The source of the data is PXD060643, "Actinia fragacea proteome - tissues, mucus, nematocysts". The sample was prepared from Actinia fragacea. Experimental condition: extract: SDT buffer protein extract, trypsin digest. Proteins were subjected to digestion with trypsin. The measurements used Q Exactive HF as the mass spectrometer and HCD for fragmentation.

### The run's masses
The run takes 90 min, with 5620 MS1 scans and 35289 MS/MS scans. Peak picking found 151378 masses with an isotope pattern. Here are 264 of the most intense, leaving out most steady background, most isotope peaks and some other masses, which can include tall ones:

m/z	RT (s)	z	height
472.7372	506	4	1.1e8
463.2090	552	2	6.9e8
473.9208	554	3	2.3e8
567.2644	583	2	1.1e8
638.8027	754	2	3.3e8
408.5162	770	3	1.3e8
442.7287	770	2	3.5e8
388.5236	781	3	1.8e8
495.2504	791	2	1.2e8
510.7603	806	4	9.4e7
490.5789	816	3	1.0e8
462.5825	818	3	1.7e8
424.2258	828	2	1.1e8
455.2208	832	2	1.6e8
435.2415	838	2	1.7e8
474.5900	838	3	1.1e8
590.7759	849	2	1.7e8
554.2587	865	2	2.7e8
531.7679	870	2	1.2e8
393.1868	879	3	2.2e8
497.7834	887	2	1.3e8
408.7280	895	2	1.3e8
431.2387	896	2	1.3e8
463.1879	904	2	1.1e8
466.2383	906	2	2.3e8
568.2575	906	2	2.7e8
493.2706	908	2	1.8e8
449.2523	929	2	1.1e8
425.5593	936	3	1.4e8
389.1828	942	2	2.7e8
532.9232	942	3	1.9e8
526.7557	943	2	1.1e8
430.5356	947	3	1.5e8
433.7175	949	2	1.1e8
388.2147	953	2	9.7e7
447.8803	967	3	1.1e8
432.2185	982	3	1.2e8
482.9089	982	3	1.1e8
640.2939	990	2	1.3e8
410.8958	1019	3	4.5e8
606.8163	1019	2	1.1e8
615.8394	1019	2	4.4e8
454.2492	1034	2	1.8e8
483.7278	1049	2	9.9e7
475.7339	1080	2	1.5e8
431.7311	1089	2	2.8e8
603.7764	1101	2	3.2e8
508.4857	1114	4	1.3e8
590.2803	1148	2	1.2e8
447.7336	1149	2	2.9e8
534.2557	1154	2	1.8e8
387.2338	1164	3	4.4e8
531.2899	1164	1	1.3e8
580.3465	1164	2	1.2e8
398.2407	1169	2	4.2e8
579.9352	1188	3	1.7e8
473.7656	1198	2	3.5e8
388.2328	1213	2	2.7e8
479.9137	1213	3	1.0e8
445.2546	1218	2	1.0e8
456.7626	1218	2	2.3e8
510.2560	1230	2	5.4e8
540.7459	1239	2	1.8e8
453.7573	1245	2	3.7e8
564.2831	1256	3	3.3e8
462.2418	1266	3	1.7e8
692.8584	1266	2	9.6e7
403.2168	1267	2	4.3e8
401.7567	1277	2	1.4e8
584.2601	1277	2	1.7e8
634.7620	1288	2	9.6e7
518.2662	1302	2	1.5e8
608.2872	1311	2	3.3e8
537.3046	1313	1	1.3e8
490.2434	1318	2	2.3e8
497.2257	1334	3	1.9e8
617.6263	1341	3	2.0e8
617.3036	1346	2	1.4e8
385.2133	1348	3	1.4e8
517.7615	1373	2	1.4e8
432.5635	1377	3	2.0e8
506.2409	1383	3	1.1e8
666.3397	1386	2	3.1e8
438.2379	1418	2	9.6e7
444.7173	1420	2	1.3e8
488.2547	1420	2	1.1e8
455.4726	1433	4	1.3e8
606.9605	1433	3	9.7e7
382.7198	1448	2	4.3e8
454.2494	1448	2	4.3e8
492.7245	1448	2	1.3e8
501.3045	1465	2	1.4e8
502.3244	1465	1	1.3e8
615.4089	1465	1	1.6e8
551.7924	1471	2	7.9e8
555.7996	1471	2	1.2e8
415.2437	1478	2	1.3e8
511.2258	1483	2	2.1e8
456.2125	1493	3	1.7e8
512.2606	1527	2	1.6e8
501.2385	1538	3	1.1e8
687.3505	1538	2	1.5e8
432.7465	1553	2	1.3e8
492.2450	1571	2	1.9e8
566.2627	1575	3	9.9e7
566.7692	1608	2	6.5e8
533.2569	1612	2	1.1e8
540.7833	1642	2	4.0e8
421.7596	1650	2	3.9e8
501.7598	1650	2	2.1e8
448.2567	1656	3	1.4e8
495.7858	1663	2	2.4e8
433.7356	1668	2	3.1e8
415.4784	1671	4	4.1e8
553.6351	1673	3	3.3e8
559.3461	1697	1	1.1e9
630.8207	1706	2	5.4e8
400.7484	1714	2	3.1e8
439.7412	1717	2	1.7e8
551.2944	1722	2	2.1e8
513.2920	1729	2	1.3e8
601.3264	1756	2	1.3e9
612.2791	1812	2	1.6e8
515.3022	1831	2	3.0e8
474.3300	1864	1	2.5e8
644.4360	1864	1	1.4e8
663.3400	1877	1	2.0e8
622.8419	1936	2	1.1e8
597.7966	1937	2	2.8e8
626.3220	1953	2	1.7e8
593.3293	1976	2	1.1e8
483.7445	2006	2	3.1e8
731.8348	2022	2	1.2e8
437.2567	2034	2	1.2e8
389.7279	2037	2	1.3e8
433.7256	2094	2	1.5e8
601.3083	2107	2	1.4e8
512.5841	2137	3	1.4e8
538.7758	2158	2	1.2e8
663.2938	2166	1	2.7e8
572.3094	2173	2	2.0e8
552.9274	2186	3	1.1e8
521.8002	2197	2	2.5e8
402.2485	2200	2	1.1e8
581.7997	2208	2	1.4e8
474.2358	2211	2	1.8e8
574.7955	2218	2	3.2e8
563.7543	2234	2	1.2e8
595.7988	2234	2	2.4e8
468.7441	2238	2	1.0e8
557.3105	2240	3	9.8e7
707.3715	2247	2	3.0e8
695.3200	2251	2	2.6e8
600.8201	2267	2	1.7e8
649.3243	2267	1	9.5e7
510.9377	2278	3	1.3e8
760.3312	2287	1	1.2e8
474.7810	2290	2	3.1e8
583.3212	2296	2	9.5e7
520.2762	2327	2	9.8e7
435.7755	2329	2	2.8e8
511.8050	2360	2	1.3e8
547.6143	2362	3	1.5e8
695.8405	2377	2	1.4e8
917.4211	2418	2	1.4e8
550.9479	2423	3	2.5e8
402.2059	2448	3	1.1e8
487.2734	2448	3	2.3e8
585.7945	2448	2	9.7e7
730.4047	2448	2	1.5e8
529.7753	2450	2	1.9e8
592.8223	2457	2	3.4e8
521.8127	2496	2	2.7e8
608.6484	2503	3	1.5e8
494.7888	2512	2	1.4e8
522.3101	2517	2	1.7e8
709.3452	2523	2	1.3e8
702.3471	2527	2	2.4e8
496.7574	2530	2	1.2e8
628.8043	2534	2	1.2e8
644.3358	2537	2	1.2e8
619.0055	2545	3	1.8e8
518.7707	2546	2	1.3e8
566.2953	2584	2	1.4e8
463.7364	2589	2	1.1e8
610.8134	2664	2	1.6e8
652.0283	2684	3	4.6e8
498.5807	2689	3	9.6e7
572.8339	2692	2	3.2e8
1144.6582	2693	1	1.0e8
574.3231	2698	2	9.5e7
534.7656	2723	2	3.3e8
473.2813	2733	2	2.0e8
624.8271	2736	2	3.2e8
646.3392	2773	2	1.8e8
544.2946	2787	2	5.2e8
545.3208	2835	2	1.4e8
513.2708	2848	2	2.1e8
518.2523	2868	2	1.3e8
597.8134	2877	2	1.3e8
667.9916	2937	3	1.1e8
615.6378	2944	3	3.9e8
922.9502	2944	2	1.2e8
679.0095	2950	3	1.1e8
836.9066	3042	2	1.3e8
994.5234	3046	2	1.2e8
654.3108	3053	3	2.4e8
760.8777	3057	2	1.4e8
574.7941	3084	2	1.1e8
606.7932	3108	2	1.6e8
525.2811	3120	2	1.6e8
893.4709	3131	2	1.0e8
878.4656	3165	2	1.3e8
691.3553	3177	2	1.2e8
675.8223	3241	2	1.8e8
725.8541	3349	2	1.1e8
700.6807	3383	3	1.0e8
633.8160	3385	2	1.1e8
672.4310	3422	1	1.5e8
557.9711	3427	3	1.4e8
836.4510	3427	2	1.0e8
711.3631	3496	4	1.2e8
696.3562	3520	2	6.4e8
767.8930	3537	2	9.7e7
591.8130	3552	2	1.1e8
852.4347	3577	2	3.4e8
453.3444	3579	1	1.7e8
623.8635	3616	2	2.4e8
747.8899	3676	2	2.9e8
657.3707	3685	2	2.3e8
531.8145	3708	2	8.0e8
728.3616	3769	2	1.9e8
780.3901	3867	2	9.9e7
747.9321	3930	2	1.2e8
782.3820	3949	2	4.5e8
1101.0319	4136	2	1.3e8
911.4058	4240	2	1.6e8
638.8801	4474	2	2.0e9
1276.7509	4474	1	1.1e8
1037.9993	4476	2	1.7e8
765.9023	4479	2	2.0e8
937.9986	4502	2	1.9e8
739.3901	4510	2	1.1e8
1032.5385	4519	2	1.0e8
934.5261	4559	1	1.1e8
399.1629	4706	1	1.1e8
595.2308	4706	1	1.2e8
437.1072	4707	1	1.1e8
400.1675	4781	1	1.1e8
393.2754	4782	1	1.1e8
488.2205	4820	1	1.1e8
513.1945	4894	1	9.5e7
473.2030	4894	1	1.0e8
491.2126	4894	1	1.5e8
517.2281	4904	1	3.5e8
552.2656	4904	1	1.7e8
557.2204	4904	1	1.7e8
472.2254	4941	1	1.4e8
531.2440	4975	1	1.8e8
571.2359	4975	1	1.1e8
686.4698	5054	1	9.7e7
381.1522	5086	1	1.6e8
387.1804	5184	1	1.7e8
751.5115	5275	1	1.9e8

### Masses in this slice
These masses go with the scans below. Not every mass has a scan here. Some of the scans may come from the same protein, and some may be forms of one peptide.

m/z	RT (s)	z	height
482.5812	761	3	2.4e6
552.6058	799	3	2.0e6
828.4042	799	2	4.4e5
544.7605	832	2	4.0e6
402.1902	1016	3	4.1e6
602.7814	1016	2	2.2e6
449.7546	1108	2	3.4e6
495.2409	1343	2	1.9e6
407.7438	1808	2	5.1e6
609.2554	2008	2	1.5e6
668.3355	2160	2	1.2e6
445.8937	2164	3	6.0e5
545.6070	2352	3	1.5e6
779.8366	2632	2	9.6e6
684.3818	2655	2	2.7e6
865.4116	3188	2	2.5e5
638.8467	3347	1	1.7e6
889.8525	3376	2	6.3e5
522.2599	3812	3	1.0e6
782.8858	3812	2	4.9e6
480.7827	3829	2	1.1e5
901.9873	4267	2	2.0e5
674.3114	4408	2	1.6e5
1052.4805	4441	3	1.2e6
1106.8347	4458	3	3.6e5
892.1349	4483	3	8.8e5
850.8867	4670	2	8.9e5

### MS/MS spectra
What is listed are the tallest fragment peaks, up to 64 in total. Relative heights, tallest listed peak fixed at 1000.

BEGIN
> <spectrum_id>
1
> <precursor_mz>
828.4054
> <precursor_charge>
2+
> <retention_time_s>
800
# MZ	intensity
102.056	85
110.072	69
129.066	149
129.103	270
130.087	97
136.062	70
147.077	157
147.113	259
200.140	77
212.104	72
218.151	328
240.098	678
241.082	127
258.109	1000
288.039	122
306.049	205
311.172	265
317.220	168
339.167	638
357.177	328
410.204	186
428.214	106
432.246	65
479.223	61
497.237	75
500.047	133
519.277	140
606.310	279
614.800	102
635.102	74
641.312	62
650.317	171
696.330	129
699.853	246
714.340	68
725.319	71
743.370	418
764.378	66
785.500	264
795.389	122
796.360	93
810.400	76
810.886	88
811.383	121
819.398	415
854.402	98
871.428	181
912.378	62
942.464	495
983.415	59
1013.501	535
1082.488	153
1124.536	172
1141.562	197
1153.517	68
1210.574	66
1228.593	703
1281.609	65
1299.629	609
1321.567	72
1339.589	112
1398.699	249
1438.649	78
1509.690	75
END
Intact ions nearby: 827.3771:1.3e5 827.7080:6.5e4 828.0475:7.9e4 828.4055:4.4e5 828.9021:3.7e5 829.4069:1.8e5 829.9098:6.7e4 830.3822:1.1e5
Best candidate: EQVASQAAQHSSDVAK, probability 0.99
Marked peaks:
102.056 a1
110.072 imm. H
129.103 y1-H2O
130.087 y1-NH3
147.113 y1
200.140 y2-H2O
218.151 y2
240.098 b2-H2O
241.082 b2-NH3
258.109 b2
317.220 y3
339.167 b3-H2O
357.177 b3
410.204 b4-H2O
428.214 b4
432.246 y4
497.237 b5-H2O
519.277 y5
606.310 y6
614.800 y12(2+)
641.312 y13-H2O(2+)
650.317 y13(2+)
696.330 b7-H2O
699.853 y14(2+)
714.340 b7
743.370 y7
819.398 precursor-H2O(2+)
854.402 y8-NH3
871.428 y8
942.464 y9
1013.501 y10
1124.536 y11-NH3
1141.562 y11
1210.574 y12-H2O
1228.593 y12
1281.609 y13-H2O
1299.629 y13
1321.567 b13-H2O
1339.589 b13
1398.699 y14
1438.649 b14
1509.690 b15

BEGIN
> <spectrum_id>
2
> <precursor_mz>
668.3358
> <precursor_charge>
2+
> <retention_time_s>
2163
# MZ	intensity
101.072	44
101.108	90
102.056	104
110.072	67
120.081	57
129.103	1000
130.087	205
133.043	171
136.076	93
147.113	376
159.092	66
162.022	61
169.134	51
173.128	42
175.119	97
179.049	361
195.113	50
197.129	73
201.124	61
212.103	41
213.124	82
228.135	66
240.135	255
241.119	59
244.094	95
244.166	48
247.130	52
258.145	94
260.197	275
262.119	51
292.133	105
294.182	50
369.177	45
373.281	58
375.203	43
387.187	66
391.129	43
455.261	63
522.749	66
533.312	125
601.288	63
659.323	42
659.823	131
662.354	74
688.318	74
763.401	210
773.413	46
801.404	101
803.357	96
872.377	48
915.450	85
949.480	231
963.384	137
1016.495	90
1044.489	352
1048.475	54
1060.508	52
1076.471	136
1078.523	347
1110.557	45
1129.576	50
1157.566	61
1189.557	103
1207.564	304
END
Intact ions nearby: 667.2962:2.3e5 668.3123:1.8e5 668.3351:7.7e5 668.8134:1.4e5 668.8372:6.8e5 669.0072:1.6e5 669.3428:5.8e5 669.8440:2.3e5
Best candidate: KEEWTEC[Carbamidomethyl]ILK, probability 0.99
Marked peaks:
101.108 a1
102.056 imm. E
129.103 y1-H2O
130.087 y1-NH3
133.043 imm. C(cam)
147.113 y1
159.092 imm. W
240.135 b2-H2O
241.119 b2-NH3
258.145 b2
260.197 y2
369.177 b3-H2O
373.281 y3
387.187 b3
391.129 internal TEC[Carbamidomethyl]
533.312 y4
659.323 precursor-H2O(2+)
659.823 precursor-NH3(2+)
662.354 y5
763.401 y6
803.357 b6
949.480 y7
963.384 b7
1048.475 a8
1060.508 y8-H2O
1076.471 b8
1078.523 y8
1189.557 b9
1207.564 y9

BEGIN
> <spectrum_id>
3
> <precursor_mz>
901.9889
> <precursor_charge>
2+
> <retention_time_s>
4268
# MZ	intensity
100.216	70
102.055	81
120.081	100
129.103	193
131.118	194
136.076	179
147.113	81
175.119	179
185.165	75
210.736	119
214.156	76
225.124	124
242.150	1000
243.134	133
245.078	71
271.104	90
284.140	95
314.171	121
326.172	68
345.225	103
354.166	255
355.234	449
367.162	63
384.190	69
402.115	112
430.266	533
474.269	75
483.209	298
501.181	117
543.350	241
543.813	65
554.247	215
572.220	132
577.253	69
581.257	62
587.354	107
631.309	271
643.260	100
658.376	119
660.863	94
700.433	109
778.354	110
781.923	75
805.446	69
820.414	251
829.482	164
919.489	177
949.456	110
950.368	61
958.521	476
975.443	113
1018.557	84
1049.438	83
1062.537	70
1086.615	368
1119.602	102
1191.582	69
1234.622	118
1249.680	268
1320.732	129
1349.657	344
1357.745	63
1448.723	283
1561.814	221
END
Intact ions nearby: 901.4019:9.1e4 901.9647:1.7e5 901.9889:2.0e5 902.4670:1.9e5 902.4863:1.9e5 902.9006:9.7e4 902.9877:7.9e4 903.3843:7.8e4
Best candidate: IQLVDDTVNFDLPSVK, probability 0.90
Marked peaks:
120.081 imm. F
129.103 y1-H2O
147.113 y1
214.156 a2
225.124 b2-NH3
242.150 b2
326.172 internal DLP
355.234 b3
430.266 y4
543.350 y5
658.376 y6
805.446 y7
919.489 y8
1018.557 y9
1119.602 y10
1234.622 y11
1349.657 y12
1448.723 y13
1561.814 y14

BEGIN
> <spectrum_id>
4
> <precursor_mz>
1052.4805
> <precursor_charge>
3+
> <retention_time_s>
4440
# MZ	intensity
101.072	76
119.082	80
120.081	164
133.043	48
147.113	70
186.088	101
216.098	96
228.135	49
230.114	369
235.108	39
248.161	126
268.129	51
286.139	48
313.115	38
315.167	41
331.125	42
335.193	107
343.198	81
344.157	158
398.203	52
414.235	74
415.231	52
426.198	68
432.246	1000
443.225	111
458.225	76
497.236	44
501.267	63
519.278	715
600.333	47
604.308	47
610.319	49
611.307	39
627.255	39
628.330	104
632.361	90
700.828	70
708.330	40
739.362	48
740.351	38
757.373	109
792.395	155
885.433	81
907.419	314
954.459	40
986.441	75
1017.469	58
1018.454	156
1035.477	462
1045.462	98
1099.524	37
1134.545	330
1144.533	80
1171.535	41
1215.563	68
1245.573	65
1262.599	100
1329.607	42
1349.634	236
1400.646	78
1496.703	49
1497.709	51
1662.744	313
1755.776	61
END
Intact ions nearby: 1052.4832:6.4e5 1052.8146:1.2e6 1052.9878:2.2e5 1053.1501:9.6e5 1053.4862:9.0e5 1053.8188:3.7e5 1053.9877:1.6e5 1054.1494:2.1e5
Best candidate: TQLDGLEQC[Carbamidomethyl]VANAGSDFSQVQDC[Carbamidomethyl]ISPSTK, probability 0.99
Marked peaks:
101.072 imm. Q
120.081 imm. F
133.043 imm. C(cam)
147.113 y1
186.088 internal AN
216.098 internal SQ
228.135 internal QV
230.114 b2
235.108 internal FS
248.161 y2
286.139 internal LDG
315.167 internal SQV
331.125 internal AGSD
335.193 y3
343.198 b3
414.235 y4-H2O
432.246 y4
443.225 internal SQVQ
458.225 b4
497.236 b5-H2O
501.267 y5-H2O
519.278 y5
600.333 a6
610.319 b6-H2O
611.307 b6-NH3
628.330 b6
632.361 y6
739.362 b7-H2O
740.351 b7-NH3
757.373 b7
792.395 y7
885.433 b8
907.419 y8
1017.469 y9-H2O
1018.454 y9-NH3
1035.477 y9
1045.462 b9
1134.545 y10
1144.533 b10
1215.563 b11
1245.573 y11-NH3
1262.599 y11
1329.607 b12
1349.634 y12
1400.646 b13
1496.703 y13
1497.709 y13 iso1
1755.776 y16

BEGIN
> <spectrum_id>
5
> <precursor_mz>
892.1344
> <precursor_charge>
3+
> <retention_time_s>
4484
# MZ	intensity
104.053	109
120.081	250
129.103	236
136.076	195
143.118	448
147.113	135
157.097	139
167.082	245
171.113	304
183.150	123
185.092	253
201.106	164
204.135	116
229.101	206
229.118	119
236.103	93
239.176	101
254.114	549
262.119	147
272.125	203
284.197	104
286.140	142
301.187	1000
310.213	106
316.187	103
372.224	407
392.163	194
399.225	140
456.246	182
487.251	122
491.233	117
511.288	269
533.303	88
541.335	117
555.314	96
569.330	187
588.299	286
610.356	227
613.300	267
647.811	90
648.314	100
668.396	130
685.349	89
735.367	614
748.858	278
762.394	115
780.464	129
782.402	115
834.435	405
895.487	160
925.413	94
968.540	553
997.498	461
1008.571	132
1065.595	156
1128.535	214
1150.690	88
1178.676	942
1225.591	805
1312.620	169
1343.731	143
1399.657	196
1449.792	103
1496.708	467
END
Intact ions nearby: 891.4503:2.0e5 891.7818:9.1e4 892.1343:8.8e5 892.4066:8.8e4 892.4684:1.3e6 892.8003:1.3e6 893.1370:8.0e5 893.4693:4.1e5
Best candidate: GIIDGIVKGN[Deamidated]PLPSSPMYVFTDAPGK, probability 0.95
Marked peaks:
104.053 imm. M
120.081 imm. F
129.103 y1-H2O
136.076 imm. Y
143.118 a2
147.113 y1
157.097 internal PS-CO
167.082 internal PS-H2O
171.113 b2
185.092 internal PS
201.106 internal PM-CO
204.135 y2
229.101 internal PM
229.118 internal ID
254.114 internal PSS-H2O
272.125 internal PSS
284.197 b3
286.140 y6-NH3(2+)
301.187 y3
372.224 y4
392.163 internal PMY
399.225 b4
456.246 b5
487.251 y5
491.233 internal PMYV
533.303 b11(2+)
541.335 a6
569.330 b6
588.299 y6
613.300 y11(2+)
647.811 y12-H2O(2+)
648.314 y12-H2O(2+) iso1
668.396 b7
735.367 y7
748.858 y14(2+)
834.435 y8
968.540 b10
997.498 y9
1065.595 b11
1128.535 y10
1150.690 a12
1178.676 b12
1225.591 y11
1312.620 y12
1399.657 y13
1449.792 b15
1496.708 y14

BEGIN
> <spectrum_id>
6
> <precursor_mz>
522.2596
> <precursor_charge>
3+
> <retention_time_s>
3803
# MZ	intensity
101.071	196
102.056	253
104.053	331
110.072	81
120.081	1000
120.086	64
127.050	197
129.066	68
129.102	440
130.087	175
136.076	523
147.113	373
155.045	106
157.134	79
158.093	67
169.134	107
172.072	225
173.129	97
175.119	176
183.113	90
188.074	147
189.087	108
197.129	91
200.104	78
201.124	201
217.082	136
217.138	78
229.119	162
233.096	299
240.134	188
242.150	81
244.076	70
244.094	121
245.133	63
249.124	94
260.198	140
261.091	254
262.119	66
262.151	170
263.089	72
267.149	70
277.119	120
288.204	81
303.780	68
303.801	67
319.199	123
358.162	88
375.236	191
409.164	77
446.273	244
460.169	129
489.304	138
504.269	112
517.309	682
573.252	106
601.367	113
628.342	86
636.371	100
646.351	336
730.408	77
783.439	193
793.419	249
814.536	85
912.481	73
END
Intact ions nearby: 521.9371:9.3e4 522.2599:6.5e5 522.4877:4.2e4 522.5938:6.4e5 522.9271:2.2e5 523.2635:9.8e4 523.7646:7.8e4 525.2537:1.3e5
Best candidate: SEDQLAQFEAAISR, probability 0.99
Marked peaks:
101.071 imm. Q
102.056 imm. E
120.081 imm. F
158.093 y1-NH3
175.119 y1
189.087 a2
217.082 b2
262.151 y2
375.236 y3
446.273 y4
460.169 b4
517.309 y5
573.252 b5
628.342 y6-H2O
646.351 y6
793.419 y7

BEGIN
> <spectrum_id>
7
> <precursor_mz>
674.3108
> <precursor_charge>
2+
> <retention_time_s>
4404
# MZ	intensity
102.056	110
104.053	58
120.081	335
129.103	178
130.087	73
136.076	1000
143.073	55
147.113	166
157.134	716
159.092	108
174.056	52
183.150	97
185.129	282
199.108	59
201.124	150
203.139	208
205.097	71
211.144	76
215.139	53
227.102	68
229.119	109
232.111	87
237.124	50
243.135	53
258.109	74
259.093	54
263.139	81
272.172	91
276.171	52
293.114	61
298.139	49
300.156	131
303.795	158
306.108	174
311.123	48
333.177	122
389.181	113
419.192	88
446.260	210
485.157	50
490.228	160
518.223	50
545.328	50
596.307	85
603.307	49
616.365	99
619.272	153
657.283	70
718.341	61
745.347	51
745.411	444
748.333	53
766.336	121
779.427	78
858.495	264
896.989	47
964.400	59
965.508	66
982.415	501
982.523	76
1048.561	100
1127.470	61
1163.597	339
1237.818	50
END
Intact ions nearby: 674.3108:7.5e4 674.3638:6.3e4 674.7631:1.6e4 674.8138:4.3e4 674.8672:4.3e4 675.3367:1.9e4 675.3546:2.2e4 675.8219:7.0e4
Best candidate: TPYQEFTDYLA, probability 0.99
Marked peaks:
102.056 imm. E
120.081 imm. F
136.076 imm. Y
185.129 y2-H2O
199.108 b2
203.139 y2
389.181 internal PYQ
490.228 b4
518.223 internal PYQE
619.272 b5
748.333 b6-H2O
766.336 b6
964.400 b8-H2O
982.415 b8
1127.470 b9-H2O

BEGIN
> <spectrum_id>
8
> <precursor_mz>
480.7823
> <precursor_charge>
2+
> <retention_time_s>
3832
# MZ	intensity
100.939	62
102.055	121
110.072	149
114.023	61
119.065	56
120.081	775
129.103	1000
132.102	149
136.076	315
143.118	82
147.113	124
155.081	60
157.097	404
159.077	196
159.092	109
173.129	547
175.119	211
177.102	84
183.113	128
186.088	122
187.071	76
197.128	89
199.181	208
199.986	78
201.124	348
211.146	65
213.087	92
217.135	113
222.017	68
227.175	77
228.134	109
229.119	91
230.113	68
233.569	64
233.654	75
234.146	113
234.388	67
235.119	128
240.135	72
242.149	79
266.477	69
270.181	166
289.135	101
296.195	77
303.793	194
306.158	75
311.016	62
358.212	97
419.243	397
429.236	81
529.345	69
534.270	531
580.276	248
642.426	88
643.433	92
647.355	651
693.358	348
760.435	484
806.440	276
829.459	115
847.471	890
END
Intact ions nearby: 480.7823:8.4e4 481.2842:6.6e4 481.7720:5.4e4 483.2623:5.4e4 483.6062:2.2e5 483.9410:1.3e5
Best candidate: ISIIDIMR, probability 0.99
Marked peaks:
173.129 a2
175.119 y1
183.113 b2-H2O
201.124 b2
289.135 y2-NH3
296.195 b3-H2O
306.158 y2
419.243 y3
429.236 internal SIID
534.270 y4
647.355 y5
760.435 y6
829.459 y7-H2O
847.471 y7

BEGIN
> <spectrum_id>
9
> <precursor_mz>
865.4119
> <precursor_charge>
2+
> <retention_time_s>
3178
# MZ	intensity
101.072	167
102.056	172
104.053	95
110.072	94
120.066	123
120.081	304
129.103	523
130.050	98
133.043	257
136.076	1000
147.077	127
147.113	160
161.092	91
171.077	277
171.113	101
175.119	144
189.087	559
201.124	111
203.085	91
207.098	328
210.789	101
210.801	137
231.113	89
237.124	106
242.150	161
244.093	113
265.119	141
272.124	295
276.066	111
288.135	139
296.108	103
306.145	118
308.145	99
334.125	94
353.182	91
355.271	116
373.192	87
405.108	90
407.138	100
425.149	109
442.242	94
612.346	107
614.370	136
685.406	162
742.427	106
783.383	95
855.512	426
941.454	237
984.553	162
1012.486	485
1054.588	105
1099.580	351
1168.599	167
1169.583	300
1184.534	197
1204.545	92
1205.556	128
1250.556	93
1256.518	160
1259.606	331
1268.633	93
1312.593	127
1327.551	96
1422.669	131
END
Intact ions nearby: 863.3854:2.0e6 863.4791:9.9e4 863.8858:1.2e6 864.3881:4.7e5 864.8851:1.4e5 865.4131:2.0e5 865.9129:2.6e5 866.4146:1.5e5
Best candidate: KLLQMAGIEDC[Carbamidomethyl]YTST, probability 0.99
Marked peaks:
101.072 imm. Q
102.056 y1-H2O
104.053 imm. M
120.066 y1
133.043 imm. C(cam)
136.076 imm. Y
189.087 y2-H2O
207.098 y2
242.150 internal AGI
308.145 y3
355.271 b3
373.192 internal LQM
405.108 internal EDC[Carbamidomethyl]
407.138 internal C[Carbamidomethyl]YT-H2O
425.149 internal C[Carbamidomethyl]YT
614.370 b5
685.406 b6
742.427 b7
855.512 b8
984.553 b9
1099.580 b10
1259.606 b11
1422.669 b12

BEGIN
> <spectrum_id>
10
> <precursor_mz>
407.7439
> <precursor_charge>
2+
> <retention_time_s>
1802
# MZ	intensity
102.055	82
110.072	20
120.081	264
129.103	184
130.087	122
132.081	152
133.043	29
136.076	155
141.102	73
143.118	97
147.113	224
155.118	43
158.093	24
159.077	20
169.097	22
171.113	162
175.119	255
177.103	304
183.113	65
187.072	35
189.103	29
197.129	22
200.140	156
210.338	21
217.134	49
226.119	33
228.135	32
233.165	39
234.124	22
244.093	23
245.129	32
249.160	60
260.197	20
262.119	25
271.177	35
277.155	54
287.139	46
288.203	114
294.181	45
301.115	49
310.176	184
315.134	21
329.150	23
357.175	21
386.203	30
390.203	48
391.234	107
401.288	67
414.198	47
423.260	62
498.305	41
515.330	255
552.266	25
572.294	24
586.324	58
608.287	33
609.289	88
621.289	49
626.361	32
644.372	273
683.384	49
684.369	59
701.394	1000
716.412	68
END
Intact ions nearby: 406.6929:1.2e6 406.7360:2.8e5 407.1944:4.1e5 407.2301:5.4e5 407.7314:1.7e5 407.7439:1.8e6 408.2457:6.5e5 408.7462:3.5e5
Best candidate: VAENILR, probability 0.98
Marked peaks:
102.055 imm. E
143.118 a2
158.093 y1-NH3
171.113 b2
175.119 y1
271.177 y2-NH3
288.203 y2
357.175 internal ENI
386.203 a4
401.288 y3
414.198 b4
498.305 y4-NH3
515.330 y4
626.361 y5-H2O
644.372 y5

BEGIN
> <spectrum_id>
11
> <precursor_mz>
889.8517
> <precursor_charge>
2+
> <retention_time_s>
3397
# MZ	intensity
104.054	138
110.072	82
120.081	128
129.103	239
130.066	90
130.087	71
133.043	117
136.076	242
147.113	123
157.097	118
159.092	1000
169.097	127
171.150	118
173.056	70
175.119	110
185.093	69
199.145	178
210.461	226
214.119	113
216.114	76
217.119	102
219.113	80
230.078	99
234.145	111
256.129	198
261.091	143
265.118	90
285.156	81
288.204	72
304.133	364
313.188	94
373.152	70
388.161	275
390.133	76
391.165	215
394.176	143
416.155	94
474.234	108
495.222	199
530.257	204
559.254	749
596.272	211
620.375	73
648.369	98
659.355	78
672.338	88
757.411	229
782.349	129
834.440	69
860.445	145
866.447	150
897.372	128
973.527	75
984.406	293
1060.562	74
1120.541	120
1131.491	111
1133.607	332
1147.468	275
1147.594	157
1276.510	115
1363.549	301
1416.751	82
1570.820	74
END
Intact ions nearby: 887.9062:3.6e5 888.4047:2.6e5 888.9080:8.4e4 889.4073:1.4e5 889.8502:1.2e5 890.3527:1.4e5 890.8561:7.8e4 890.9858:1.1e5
Best candidate: DGGWSEYSDWTTC[Carbamidomethyl]SK, probability 0.99
Marked peaks:
129.103 y1-H2O
130.087 y1-NH3
133.043 imm. C(cam)
136.076 imm. Y
147.113 y1
159.092 imm. W
173.056 b2
217.119 y2-NH3
230.078 b3
234.145 y2
388.161 a4
394.176 y3
416.155 b4
495.222 y4
596.272 y5
782.349 y6
897.372 y7
984.406 y8
1147.468 y9
1276.510 y10
1363.549 y11

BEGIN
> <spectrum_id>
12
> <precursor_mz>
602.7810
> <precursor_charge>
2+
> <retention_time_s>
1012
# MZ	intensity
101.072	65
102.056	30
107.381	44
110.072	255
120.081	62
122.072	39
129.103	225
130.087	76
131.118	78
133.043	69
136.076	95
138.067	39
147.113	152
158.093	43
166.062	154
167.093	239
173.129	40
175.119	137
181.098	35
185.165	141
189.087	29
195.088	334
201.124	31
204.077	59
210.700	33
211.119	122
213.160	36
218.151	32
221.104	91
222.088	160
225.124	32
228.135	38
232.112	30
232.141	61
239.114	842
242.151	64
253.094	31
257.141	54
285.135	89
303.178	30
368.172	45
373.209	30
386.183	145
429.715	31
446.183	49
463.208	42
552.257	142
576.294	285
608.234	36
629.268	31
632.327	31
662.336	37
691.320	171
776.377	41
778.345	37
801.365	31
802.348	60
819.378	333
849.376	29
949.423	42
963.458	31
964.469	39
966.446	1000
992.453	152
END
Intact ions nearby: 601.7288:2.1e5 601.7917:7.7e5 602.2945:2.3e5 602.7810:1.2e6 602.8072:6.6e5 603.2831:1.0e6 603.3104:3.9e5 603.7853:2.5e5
Best candidate: THFQDLC[Carbamidomethyl]QR, probability 0.99
Marked peaks:
101.072 imm. Q
110.072 imm. H
120.081 imm. F
133.043 imm. C(cam)
158.093 y1-NH3
175.119 y1
211.119 a2
221.104 b2-H2O
239.114 b2
257.141 internal HF-CO
285.135 internal HF
303.178 y2
368.172 b3-H2O
386.183 b3
446.183 y3-NH3
463.208 y3
552.257 y8(2+)
576.294 y4
629.268 b5
691.320 y5
801.365 y6-H2O
802.348 y6-NH3
819.378 y6
949.423 y7-NH3
966.446 y7

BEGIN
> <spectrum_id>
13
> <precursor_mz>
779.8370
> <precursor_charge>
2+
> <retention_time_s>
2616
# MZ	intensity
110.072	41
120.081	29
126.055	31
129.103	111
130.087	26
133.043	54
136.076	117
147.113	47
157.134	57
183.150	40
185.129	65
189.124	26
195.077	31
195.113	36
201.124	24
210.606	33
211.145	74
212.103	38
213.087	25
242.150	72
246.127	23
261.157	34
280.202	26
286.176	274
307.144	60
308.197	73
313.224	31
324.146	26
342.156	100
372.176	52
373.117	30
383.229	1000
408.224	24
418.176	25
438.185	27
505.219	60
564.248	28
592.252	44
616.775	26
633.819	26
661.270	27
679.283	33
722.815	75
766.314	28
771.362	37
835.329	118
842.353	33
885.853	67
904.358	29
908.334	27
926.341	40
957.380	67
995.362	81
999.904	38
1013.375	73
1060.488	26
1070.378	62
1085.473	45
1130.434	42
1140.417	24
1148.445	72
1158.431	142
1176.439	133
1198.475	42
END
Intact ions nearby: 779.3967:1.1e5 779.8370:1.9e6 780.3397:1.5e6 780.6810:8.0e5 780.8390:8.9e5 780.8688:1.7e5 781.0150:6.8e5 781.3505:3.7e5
Best candidate: NPDFKDMFEQC[Carbamidomethyl]K, probability 0.90
Marked peaks:
120.081 imm. F
129.103 y1-H2O
130.087 y1-NH3
133.043 imm. C(cam)
147.113 y1
195.077 b2-NH3
212.103 b2
307.144 y2
418.176 y3-NH3
564.248 y4
616.775 y9(2+)
722.815 y11(2+)
842.353 y6
957.380 y7
1085.473 y8

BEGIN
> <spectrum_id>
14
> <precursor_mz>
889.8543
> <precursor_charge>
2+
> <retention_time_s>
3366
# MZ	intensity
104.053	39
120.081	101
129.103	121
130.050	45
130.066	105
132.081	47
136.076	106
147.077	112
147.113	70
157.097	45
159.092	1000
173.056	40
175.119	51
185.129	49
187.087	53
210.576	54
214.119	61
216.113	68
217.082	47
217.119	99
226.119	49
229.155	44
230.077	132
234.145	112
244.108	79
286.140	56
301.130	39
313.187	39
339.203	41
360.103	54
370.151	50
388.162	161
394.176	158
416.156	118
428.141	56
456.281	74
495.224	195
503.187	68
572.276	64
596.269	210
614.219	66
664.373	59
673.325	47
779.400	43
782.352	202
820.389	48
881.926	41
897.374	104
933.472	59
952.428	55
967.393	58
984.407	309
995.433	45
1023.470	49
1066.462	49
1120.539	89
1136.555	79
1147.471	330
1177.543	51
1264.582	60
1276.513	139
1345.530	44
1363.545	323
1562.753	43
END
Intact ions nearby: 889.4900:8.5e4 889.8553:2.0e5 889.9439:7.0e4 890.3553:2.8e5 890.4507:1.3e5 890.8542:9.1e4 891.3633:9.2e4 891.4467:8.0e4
The same precursor as scan 11. Shared peaks include scan 11's y4, y5, y6, y7, y8, y9, y10 and y11.
Best candidate: DGGWSEYSDWTTC[Carbamidomethyl]SK, probability 0.99
Marked peaks:
129.103 y1-H2O
136.076 imm. Y
147.113 y1
159.092 imm. W
173.056 b2
216.113 internal GW-CO
217.082 internal SE
217.119 y2-NH3
230.077 b3
234.145 y2
244.108 internal GW
301.130 internal GGW
388.162 a4
394.176 y3
416.156 b4
495.224 y4
503.187 b5
596.269 y5
614.219 b6-H2O
782.352 y6
897.374 y7
984.407 y8
1147.471 y9
1276.513 y10
1345.530 y11-H2O
1363.545 y11

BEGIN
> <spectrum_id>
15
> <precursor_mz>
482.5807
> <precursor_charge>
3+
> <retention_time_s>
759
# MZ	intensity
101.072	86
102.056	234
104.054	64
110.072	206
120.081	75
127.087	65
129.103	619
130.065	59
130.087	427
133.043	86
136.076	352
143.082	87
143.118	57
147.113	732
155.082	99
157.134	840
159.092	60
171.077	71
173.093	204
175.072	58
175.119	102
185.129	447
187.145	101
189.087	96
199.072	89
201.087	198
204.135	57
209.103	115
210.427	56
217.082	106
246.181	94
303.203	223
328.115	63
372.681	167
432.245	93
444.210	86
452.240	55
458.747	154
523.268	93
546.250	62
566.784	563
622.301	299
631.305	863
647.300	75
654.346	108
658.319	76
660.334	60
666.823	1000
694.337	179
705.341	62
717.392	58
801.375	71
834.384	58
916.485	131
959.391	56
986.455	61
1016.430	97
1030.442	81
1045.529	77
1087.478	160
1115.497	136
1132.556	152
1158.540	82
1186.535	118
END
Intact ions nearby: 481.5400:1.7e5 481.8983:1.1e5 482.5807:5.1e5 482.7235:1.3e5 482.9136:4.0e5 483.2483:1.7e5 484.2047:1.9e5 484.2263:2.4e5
Best candidate: LAESEAQREEGVK, probability 0.99
Marked peaks:
101.072 imm. Q
102.056 imm. E
129.103 y1-H2O
130.087 y1-NH3
147.113 y1
157.134 a2
173.093 internal AE-CO
185.129 b2
189.087 internal ES-CO
199.072 internal ES-H2O
201.087 internal AE
217.082 internal ES
246.181 y2
303.203 y3
432.245 y4
458.747 y8(2+)
523.268 y9(2+)
566.784 y10(2+)
622.301 y11-H2O(2+)
631.305 y11(2+)
666.823 y12(2+)
717.392 y6
916.485 y8
1045.529 y9
1132.556 y10

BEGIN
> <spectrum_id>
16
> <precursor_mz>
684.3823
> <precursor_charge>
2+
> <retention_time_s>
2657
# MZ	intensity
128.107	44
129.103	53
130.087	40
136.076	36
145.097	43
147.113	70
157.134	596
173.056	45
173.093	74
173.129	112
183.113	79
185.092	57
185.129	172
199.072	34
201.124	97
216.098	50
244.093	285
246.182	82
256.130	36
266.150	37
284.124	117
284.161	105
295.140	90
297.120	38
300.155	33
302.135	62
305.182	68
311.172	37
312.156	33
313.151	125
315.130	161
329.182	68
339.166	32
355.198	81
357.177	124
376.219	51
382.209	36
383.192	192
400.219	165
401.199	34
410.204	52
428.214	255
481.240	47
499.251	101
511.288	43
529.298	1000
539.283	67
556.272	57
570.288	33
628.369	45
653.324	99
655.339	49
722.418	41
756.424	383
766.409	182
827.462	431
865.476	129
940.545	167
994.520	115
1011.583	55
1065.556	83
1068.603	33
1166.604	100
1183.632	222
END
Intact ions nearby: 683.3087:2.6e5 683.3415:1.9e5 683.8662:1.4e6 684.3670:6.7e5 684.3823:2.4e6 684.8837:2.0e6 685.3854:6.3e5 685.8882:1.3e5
Best candidate: AIN[Deamidated]GALAAGVPGEVK, probability 0.99
Marked peaks:
129.103 y1-H2O
130.087 y1-NH3
147.113 y1
157.134 a2
173.056 internal N[Deamidated]G
185.129 b2
244.093 internal N[Deamidated]GA
246.182 y2
284.124 internal PGE
300.155 b3
311.172 internal GVPG
329.182 a4
339.166 b4-H2O
357.177 b4
383.192 internal VPGE
400.219 a5
410.204 b5-H2O
428.214 b5
511.288 y5-H2O
529.298 y5
628.369 y6
756.424 y8
827.462 y9
940.545 y10
1011.583 y11
1068.603 y12
1166.604 y13-NH3
1183.632 y13

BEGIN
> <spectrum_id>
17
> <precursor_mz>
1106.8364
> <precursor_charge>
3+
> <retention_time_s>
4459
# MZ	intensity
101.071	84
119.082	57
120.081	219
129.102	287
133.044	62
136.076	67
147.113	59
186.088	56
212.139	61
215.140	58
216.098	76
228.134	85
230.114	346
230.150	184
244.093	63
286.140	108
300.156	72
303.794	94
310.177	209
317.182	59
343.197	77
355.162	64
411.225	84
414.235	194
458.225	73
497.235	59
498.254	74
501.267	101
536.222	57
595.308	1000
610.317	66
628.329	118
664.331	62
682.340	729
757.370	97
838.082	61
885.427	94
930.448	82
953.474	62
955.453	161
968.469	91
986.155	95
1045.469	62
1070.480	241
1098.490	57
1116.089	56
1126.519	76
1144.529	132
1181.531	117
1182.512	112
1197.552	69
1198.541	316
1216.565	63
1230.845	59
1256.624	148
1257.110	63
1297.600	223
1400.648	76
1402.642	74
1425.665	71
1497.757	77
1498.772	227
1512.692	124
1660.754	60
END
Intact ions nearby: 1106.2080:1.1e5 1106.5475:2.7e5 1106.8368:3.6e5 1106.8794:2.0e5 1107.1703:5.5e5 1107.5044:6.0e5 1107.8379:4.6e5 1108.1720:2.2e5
Relative to scan 4, this peptide measures about 163.07 Da heavier. Shared peaks include scan 4's b3, b4, b6, b7, b8, b9, b10 and b13. Shifted by that mass: scan 4's y1 to 310.177 (y2 here), y2 to 411.225 (y3 here), y3 to 498.254 (y4 here), y4 to 595.308 (y5 here), y5 to 682.340 (y6 here).
Best candidate: TQLDGLEQC[Carbamidomethyl]VANAGSDFSQVQDC[Carbamidomethyl]ISPSTKY, probability 0.99
Marked peaks:
101.071 imm. Q
120.081 imm. F
133.044 imm. C(cam)
136.076 imm. Y
186.088 internal AN
212.139 internal TK-H2O
216.098 internal SQ
228.134 internal QV
230.114 b2
230.150 internal TK
244.093 internal QD
286.140 internal LDG
300.156 internal GLE
310.177 y2
317.182 internal STK
343.197 b3
411.225 y3
414.235 internal PSTK
458.225 b4
497.235 b5-H2O
498.254 y4
595.308 y5
610.317 b6-H2O
628.329 b6
664.331 y6-H2O
682.340 y6
757.370 b7
885.427 b8
955.453 y8
1045.469 b9
1070.480 y9
1126.519 b10-H2O
1144.529 b10
1197.552 b11-H2O
1198.541 y10
1297.600 y11
1400.648 b13
1425.665 y12
1512.692 y13

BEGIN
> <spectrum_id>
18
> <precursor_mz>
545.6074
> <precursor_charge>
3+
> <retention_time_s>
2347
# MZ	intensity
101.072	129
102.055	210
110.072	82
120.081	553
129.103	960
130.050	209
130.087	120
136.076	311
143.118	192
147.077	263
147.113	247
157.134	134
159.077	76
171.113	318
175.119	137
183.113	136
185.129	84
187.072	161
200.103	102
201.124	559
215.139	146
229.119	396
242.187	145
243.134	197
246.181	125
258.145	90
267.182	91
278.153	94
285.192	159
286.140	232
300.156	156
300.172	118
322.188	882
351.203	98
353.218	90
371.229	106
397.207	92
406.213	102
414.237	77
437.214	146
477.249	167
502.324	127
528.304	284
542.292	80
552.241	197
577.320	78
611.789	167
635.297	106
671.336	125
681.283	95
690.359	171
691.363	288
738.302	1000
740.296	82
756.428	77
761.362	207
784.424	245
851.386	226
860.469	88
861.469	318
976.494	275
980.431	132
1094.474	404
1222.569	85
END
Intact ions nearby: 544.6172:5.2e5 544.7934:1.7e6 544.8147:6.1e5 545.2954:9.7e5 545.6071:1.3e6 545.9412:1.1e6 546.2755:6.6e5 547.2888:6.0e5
Best candidate: IGEIKNELGEDDFR, probability 0.99
Marked peaks:
102.055 imm. E
120.081 imm. F
143.118 a2
171.113 b2
175.119 y1
300.156 b3
322.188 y2
353.218 internal EIK-H2O
371.229 internal EIK
437.214 y3
542.292 b10(2+)
552.241 y4
611.789 y10(2+)
681.283 y5
738.302 y6
756.428 a7
761.362 y13(2+)
784.424 b7
851.386 y7
980.431 y8
1094.474 y9
1222.569 y10

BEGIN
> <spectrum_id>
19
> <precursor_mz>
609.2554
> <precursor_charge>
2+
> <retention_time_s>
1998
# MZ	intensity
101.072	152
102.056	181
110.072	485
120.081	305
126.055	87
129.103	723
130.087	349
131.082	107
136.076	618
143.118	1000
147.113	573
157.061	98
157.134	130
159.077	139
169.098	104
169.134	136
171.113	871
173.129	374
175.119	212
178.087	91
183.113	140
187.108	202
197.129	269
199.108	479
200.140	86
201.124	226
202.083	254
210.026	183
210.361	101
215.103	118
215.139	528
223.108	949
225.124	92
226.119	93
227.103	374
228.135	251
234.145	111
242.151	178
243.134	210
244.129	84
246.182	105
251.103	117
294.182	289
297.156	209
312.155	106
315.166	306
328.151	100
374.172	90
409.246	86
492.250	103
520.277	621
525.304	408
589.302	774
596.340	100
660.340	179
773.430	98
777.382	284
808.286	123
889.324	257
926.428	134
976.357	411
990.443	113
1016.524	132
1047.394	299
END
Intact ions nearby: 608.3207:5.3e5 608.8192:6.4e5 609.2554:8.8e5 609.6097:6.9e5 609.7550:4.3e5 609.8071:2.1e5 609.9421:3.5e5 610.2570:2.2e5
Best candidate: unidentified

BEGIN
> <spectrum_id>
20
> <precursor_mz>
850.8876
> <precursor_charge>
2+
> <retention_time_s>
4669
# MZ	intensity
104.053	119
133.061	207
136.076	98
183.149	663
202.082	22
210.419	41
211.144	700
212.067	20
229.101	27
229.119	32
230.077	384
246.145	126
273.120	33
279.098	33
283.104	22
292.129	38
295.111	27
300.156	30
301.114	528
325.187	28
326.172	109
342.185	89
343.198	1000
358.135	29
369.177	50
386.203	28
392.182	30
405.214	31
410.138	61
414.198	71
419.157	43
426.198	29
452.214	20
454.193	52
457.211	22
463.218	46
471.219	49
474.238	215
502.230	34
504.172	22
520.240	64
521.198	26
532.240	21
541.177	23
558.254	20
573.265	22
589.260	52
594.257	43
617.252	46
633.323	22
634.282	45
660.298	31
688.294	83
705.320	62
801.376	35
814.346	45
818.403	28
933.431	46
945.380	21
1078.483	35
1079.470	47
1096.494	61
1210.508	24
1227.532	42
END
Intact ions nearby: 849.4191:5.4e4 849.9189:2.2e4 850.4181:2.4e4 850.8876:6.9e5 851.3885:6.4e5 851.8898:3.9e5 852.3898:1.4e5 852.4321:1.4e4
Best candidate: DNAIGYALDYMMPIN, probability 0.98
Marked peaks:
104.053 imm. M
133.061 y1
136.076 imm. Y
183.149 internal PI-CO
202.082 a2
211.144 internal PI
212.067 b2-H2O
229.101 internal MP
229.119 y2-NH3
230.077 b2
246.145 y2
273.120 a3
279.098 internal DY
283.104 b3-H2O
292.129 internal GYA
295.111 internal YM
300.156 internal ALD
301.114 b3
325.187 y3-H2O
326.172 y3-NH3
342.185 internal MPI
343.198 y3
386.203 a4
392.182 internal LDY
405.214 internal AIGY
410.138 internal DYM
414.198 b4
454.193 b5-NH3
457.211 y4-NH3
463.218 internal YALD
471.219 b5
474.238 y4
541.177 internal DYMM
617.252 b6-NH3
634.282 b6
688.294 b7-NH3
705.320 b7
801.376 b8-NH3
818.403 b8
933.431 b9
1078.483 b10-H2O
1079.470 b10-NH3
1096.494 b10
1210.508 b11-NH3
1227.532 b11

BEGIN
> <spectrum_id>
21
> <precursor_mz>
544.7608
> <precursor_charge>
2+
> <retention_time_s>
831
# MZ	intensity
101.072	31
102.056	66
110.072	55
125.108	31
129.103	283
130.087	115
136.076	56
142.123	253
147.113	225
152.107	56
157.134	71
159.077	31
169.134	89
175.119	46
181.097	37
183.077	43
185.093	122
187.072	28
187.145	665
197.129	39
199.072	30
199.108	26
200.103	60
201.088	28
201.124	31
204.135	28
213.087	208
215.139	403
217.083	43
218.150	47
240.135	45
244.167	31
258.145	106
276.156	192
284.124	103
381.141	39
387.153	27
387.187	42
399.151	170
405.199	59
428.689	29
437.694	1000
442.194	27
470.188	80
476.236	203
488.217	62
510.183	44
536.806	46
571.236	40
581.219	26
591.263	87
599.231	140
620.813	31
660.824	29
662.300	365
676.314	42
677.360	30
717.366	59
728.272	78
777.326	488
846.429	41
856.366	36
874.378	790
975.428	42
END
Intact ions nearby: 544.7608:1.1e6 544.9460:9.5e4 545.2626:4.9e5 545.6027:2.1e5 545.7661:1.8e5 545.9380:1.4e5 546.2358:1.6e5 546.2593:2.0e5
Best candidate: ITPDADAEEK, probability 0.99
Marked peaks:
102.056 imm. E
129.103 y1-H2O
130.087 y1-NH3
147.113 y1
159.077 internal DA-CO
181.097 internal TP-H2O
183.077 internal AE-H2O
185.093 internal PD-CO
187.072 internal DA
187.145 a2
197.129 b2-H2O
199.108 internal TP
201.088 internal AE
213.087 internal PD
215.139 b2
258.145 y2-H2O
276.156 y2
284.124 internal PDA
387.153 internal ADAE
387.187 y3-H2O
399.151 internal PDAD
405.199 y3
428.689 y8-H2O(2+)
437.694 y8(2+)
470.188 internal PDADA
476.236 y4
488.217 y9(2+)
591.263 y5
599.231 internal PDADAE
662.300 y6
777.326 y7
856.366 y8-H2O
874.378 y8
975.428 y9

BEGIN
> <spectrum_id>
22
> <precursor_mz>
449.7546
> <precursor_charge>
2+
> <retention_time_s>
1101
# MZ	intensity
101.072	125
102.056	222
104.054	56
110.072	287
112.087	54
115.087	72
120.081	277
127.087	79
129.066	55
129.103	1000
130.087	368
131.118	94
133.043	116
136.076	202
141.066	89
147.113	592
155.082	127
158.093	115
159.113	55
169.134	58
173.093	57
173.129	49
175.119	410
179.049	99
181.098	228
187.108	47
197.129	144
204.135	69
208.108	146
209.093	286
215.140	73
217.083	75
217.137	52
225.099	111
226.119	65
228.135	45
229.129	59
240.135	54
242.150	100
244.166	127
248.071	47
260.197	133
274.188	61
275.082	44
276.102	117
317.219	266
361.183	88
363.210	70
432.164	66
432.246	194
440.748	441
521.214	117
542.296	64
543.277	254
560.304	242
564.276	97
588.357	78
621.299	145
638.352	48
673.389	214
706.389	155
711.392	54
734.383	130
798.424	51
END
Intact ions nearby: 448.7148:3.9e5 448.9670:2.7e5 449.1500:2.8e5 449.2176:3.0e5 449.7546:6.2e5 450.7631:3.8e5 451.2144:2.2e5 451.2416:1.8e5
Best candidate: QPIQDGLK, probability 0.99
Marked peaks:
101.072 a1
129.103 y1-H2O
130.087 y1-NH3
147.113 y1
208.108 b2-H2O
209.093 b2-NH3
226.119 b2
260.197 y2
317.219 y3
432.246 y4
440.748 precursor-H2O(2+)
542.296 y5-H2O
543.277 y5-NH3
560.304 y5
564.276 b5-H2O
621.299 b6-H2O
673.389 y6
734.383 b7-H2O

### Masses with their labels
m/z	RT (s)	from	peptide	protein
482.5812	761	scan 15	LAESEAQREEGVK	Myosin-3-like (A0A6P8I4X8)
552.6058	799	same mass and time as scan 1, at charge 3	EQVASQAAQHSSDVAK	Caprin-1-like (A0A6P8IND7)
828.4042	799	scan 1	EQVASQAAQHSSDVAK	Caprin-1-like (A0A6P8IND7)
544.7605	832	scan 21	ITPDADAEEK	Caprin-1-like (A0A6P8IND7)
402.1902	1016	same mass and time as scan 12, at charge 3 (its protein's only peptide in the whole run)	THFQDLC[Carbamidomethyl]QR	Uncharacterized protein LOC116289798 (A0A6P8HAH1) (rests on one peptide)
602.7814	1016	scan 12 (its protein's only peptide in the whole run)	THFQDLC[Carbamidomethyl]QR	Uncharacterized protein LOC116289798 (A0A6P8HAH1) (rests on one peptide)
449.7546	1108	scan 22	QPIQDGLK	Glutathione hydrolase 1 proenzyme-like (A0A6P8ITA0)
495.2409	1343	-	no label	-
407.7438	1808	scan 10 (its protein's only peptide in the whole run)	VAENILR	Gamma-tubulin complex component (A0A6P8IMX4) (rests on one peptide)
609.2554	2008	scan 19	no label	-
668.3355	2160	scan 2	KEEWTEC[Carbamidomethyl]ILK	Hemicentin-1-like (A0A6P8I0R0)
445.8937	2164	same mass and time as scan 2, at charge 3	KEEWTEC[Carbamidomethyl]ILK	Hemicentin-1-like (A0A6P8I0R0)
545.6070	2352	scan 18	IGEIKNELGEDDFR	Hemicentin-1-like (A0A6P8I0R0)
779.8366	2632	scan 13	NPDFKDMFEQC[Carbamidomethyl]K	Hemicentin-1-like (A0A6P8I0R0)
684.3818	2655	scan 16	AIN[Deamidated]GALAAGVPGEVK	Glutathione hydrolase 1 proenzyme-like (A0A6P8ITA0)
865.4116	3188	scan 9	KLLQMAGIEDC[Carbamidomethyl]YTST	Small ribosomal subunit protein uS5 (A0A6P8HCJ6)
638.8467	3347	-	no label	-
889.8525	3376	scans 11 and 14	DGGWSEYSDWTTC[Carbamidomethyl]SK	Hemicentin-1-like (A0A6P8I0R0)
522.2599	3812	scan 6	SEDQLAQFEAAISR	Hemicentin-1-like (A0A6P8I0R0)
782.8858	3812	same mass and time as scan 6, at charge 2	SEDQLAQFEAAISR	Hemicentin-1-like (A0A6P8I0R0)
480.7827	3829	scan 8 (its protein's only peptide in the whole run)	ISIIDIMR	Uncharacterized protein LOC116303554 (A0A6P8IQ10) (rests on one peptide)
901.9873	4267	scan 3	IQLVDDTVNFDLPSVK	Hemicentin-1-like (A0A6P8I0R0)
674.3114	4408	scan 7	TPYQEFTDYLA	Small ribosomal subunit protein uS5 (A0A6P8HCJ6)
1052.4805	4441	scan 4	TQLDGLEQC[Carbamidomethyl]VANAGSDFSQVQDC[Carbamidomethyl]ISPSTK	Uncharacterized protein LOC116287481 (A0A6P8H335)
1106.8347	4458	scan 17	TQLDGLEQC[Carbamidomethyl]VANAGSDFSQVQDC[Carbamidomethyl]ISPSTKY	Uncharacterized protein LOC116287481 (A0A6P8H335)
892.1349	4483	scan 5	GIIDGIVKGN[Deamidated]PLPSSPMYVFTDAPGK	Hemicentin-1-like (A0A6P8I0R0)
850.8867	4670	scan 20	DNAIGYALDYMMPIN	Hemicentin-1-like (A0A6P8I0R0)

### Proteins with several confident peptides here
- Scans 1 and 21: 2 peptides of Caprin-1-like (LOC116302796, A0A6P8IND7, Actinia tenebrosa). These scans cover residues 101-116 and 163-172 of its 453 residues.
- Scans 2, 3, 5, 6, 11, 13, 14, 18 and 20: 8 peptides of Hemicentin-1-like (LOC116297261, A0A6P8I0R0, Actinia tenebrosa). These scans cover residues 49-60, 119-128, 170-184, 547-560, 623-636, 652-677, 685-699 and 918-933 of its 1064 residues.
- Scans 4 and 17: 2 peptides of Uncharacterized protein LOC116287481 (LOC116287481, A0A6P8H335, Actinia tenebrosa). These scans cover residues 93-122 of its 122 residues.
- Scans 7 and 9: 2 peptides of Small ribosomal subunit protein uS5 (LOC116291172, A0A6P8HCJ6, Actinia tenebrosa). These scans cover residues 196-210 and 248-258 of its 276 residues.
- Scans 16 and 22: 2 peptides of Glutathione hydrolase 1 proenzyme-like (LOC116304789, A0A6P8ITA0, Actinia tenebrosa). These scans cover residues 140-154 and 539-546 of its 586 residues.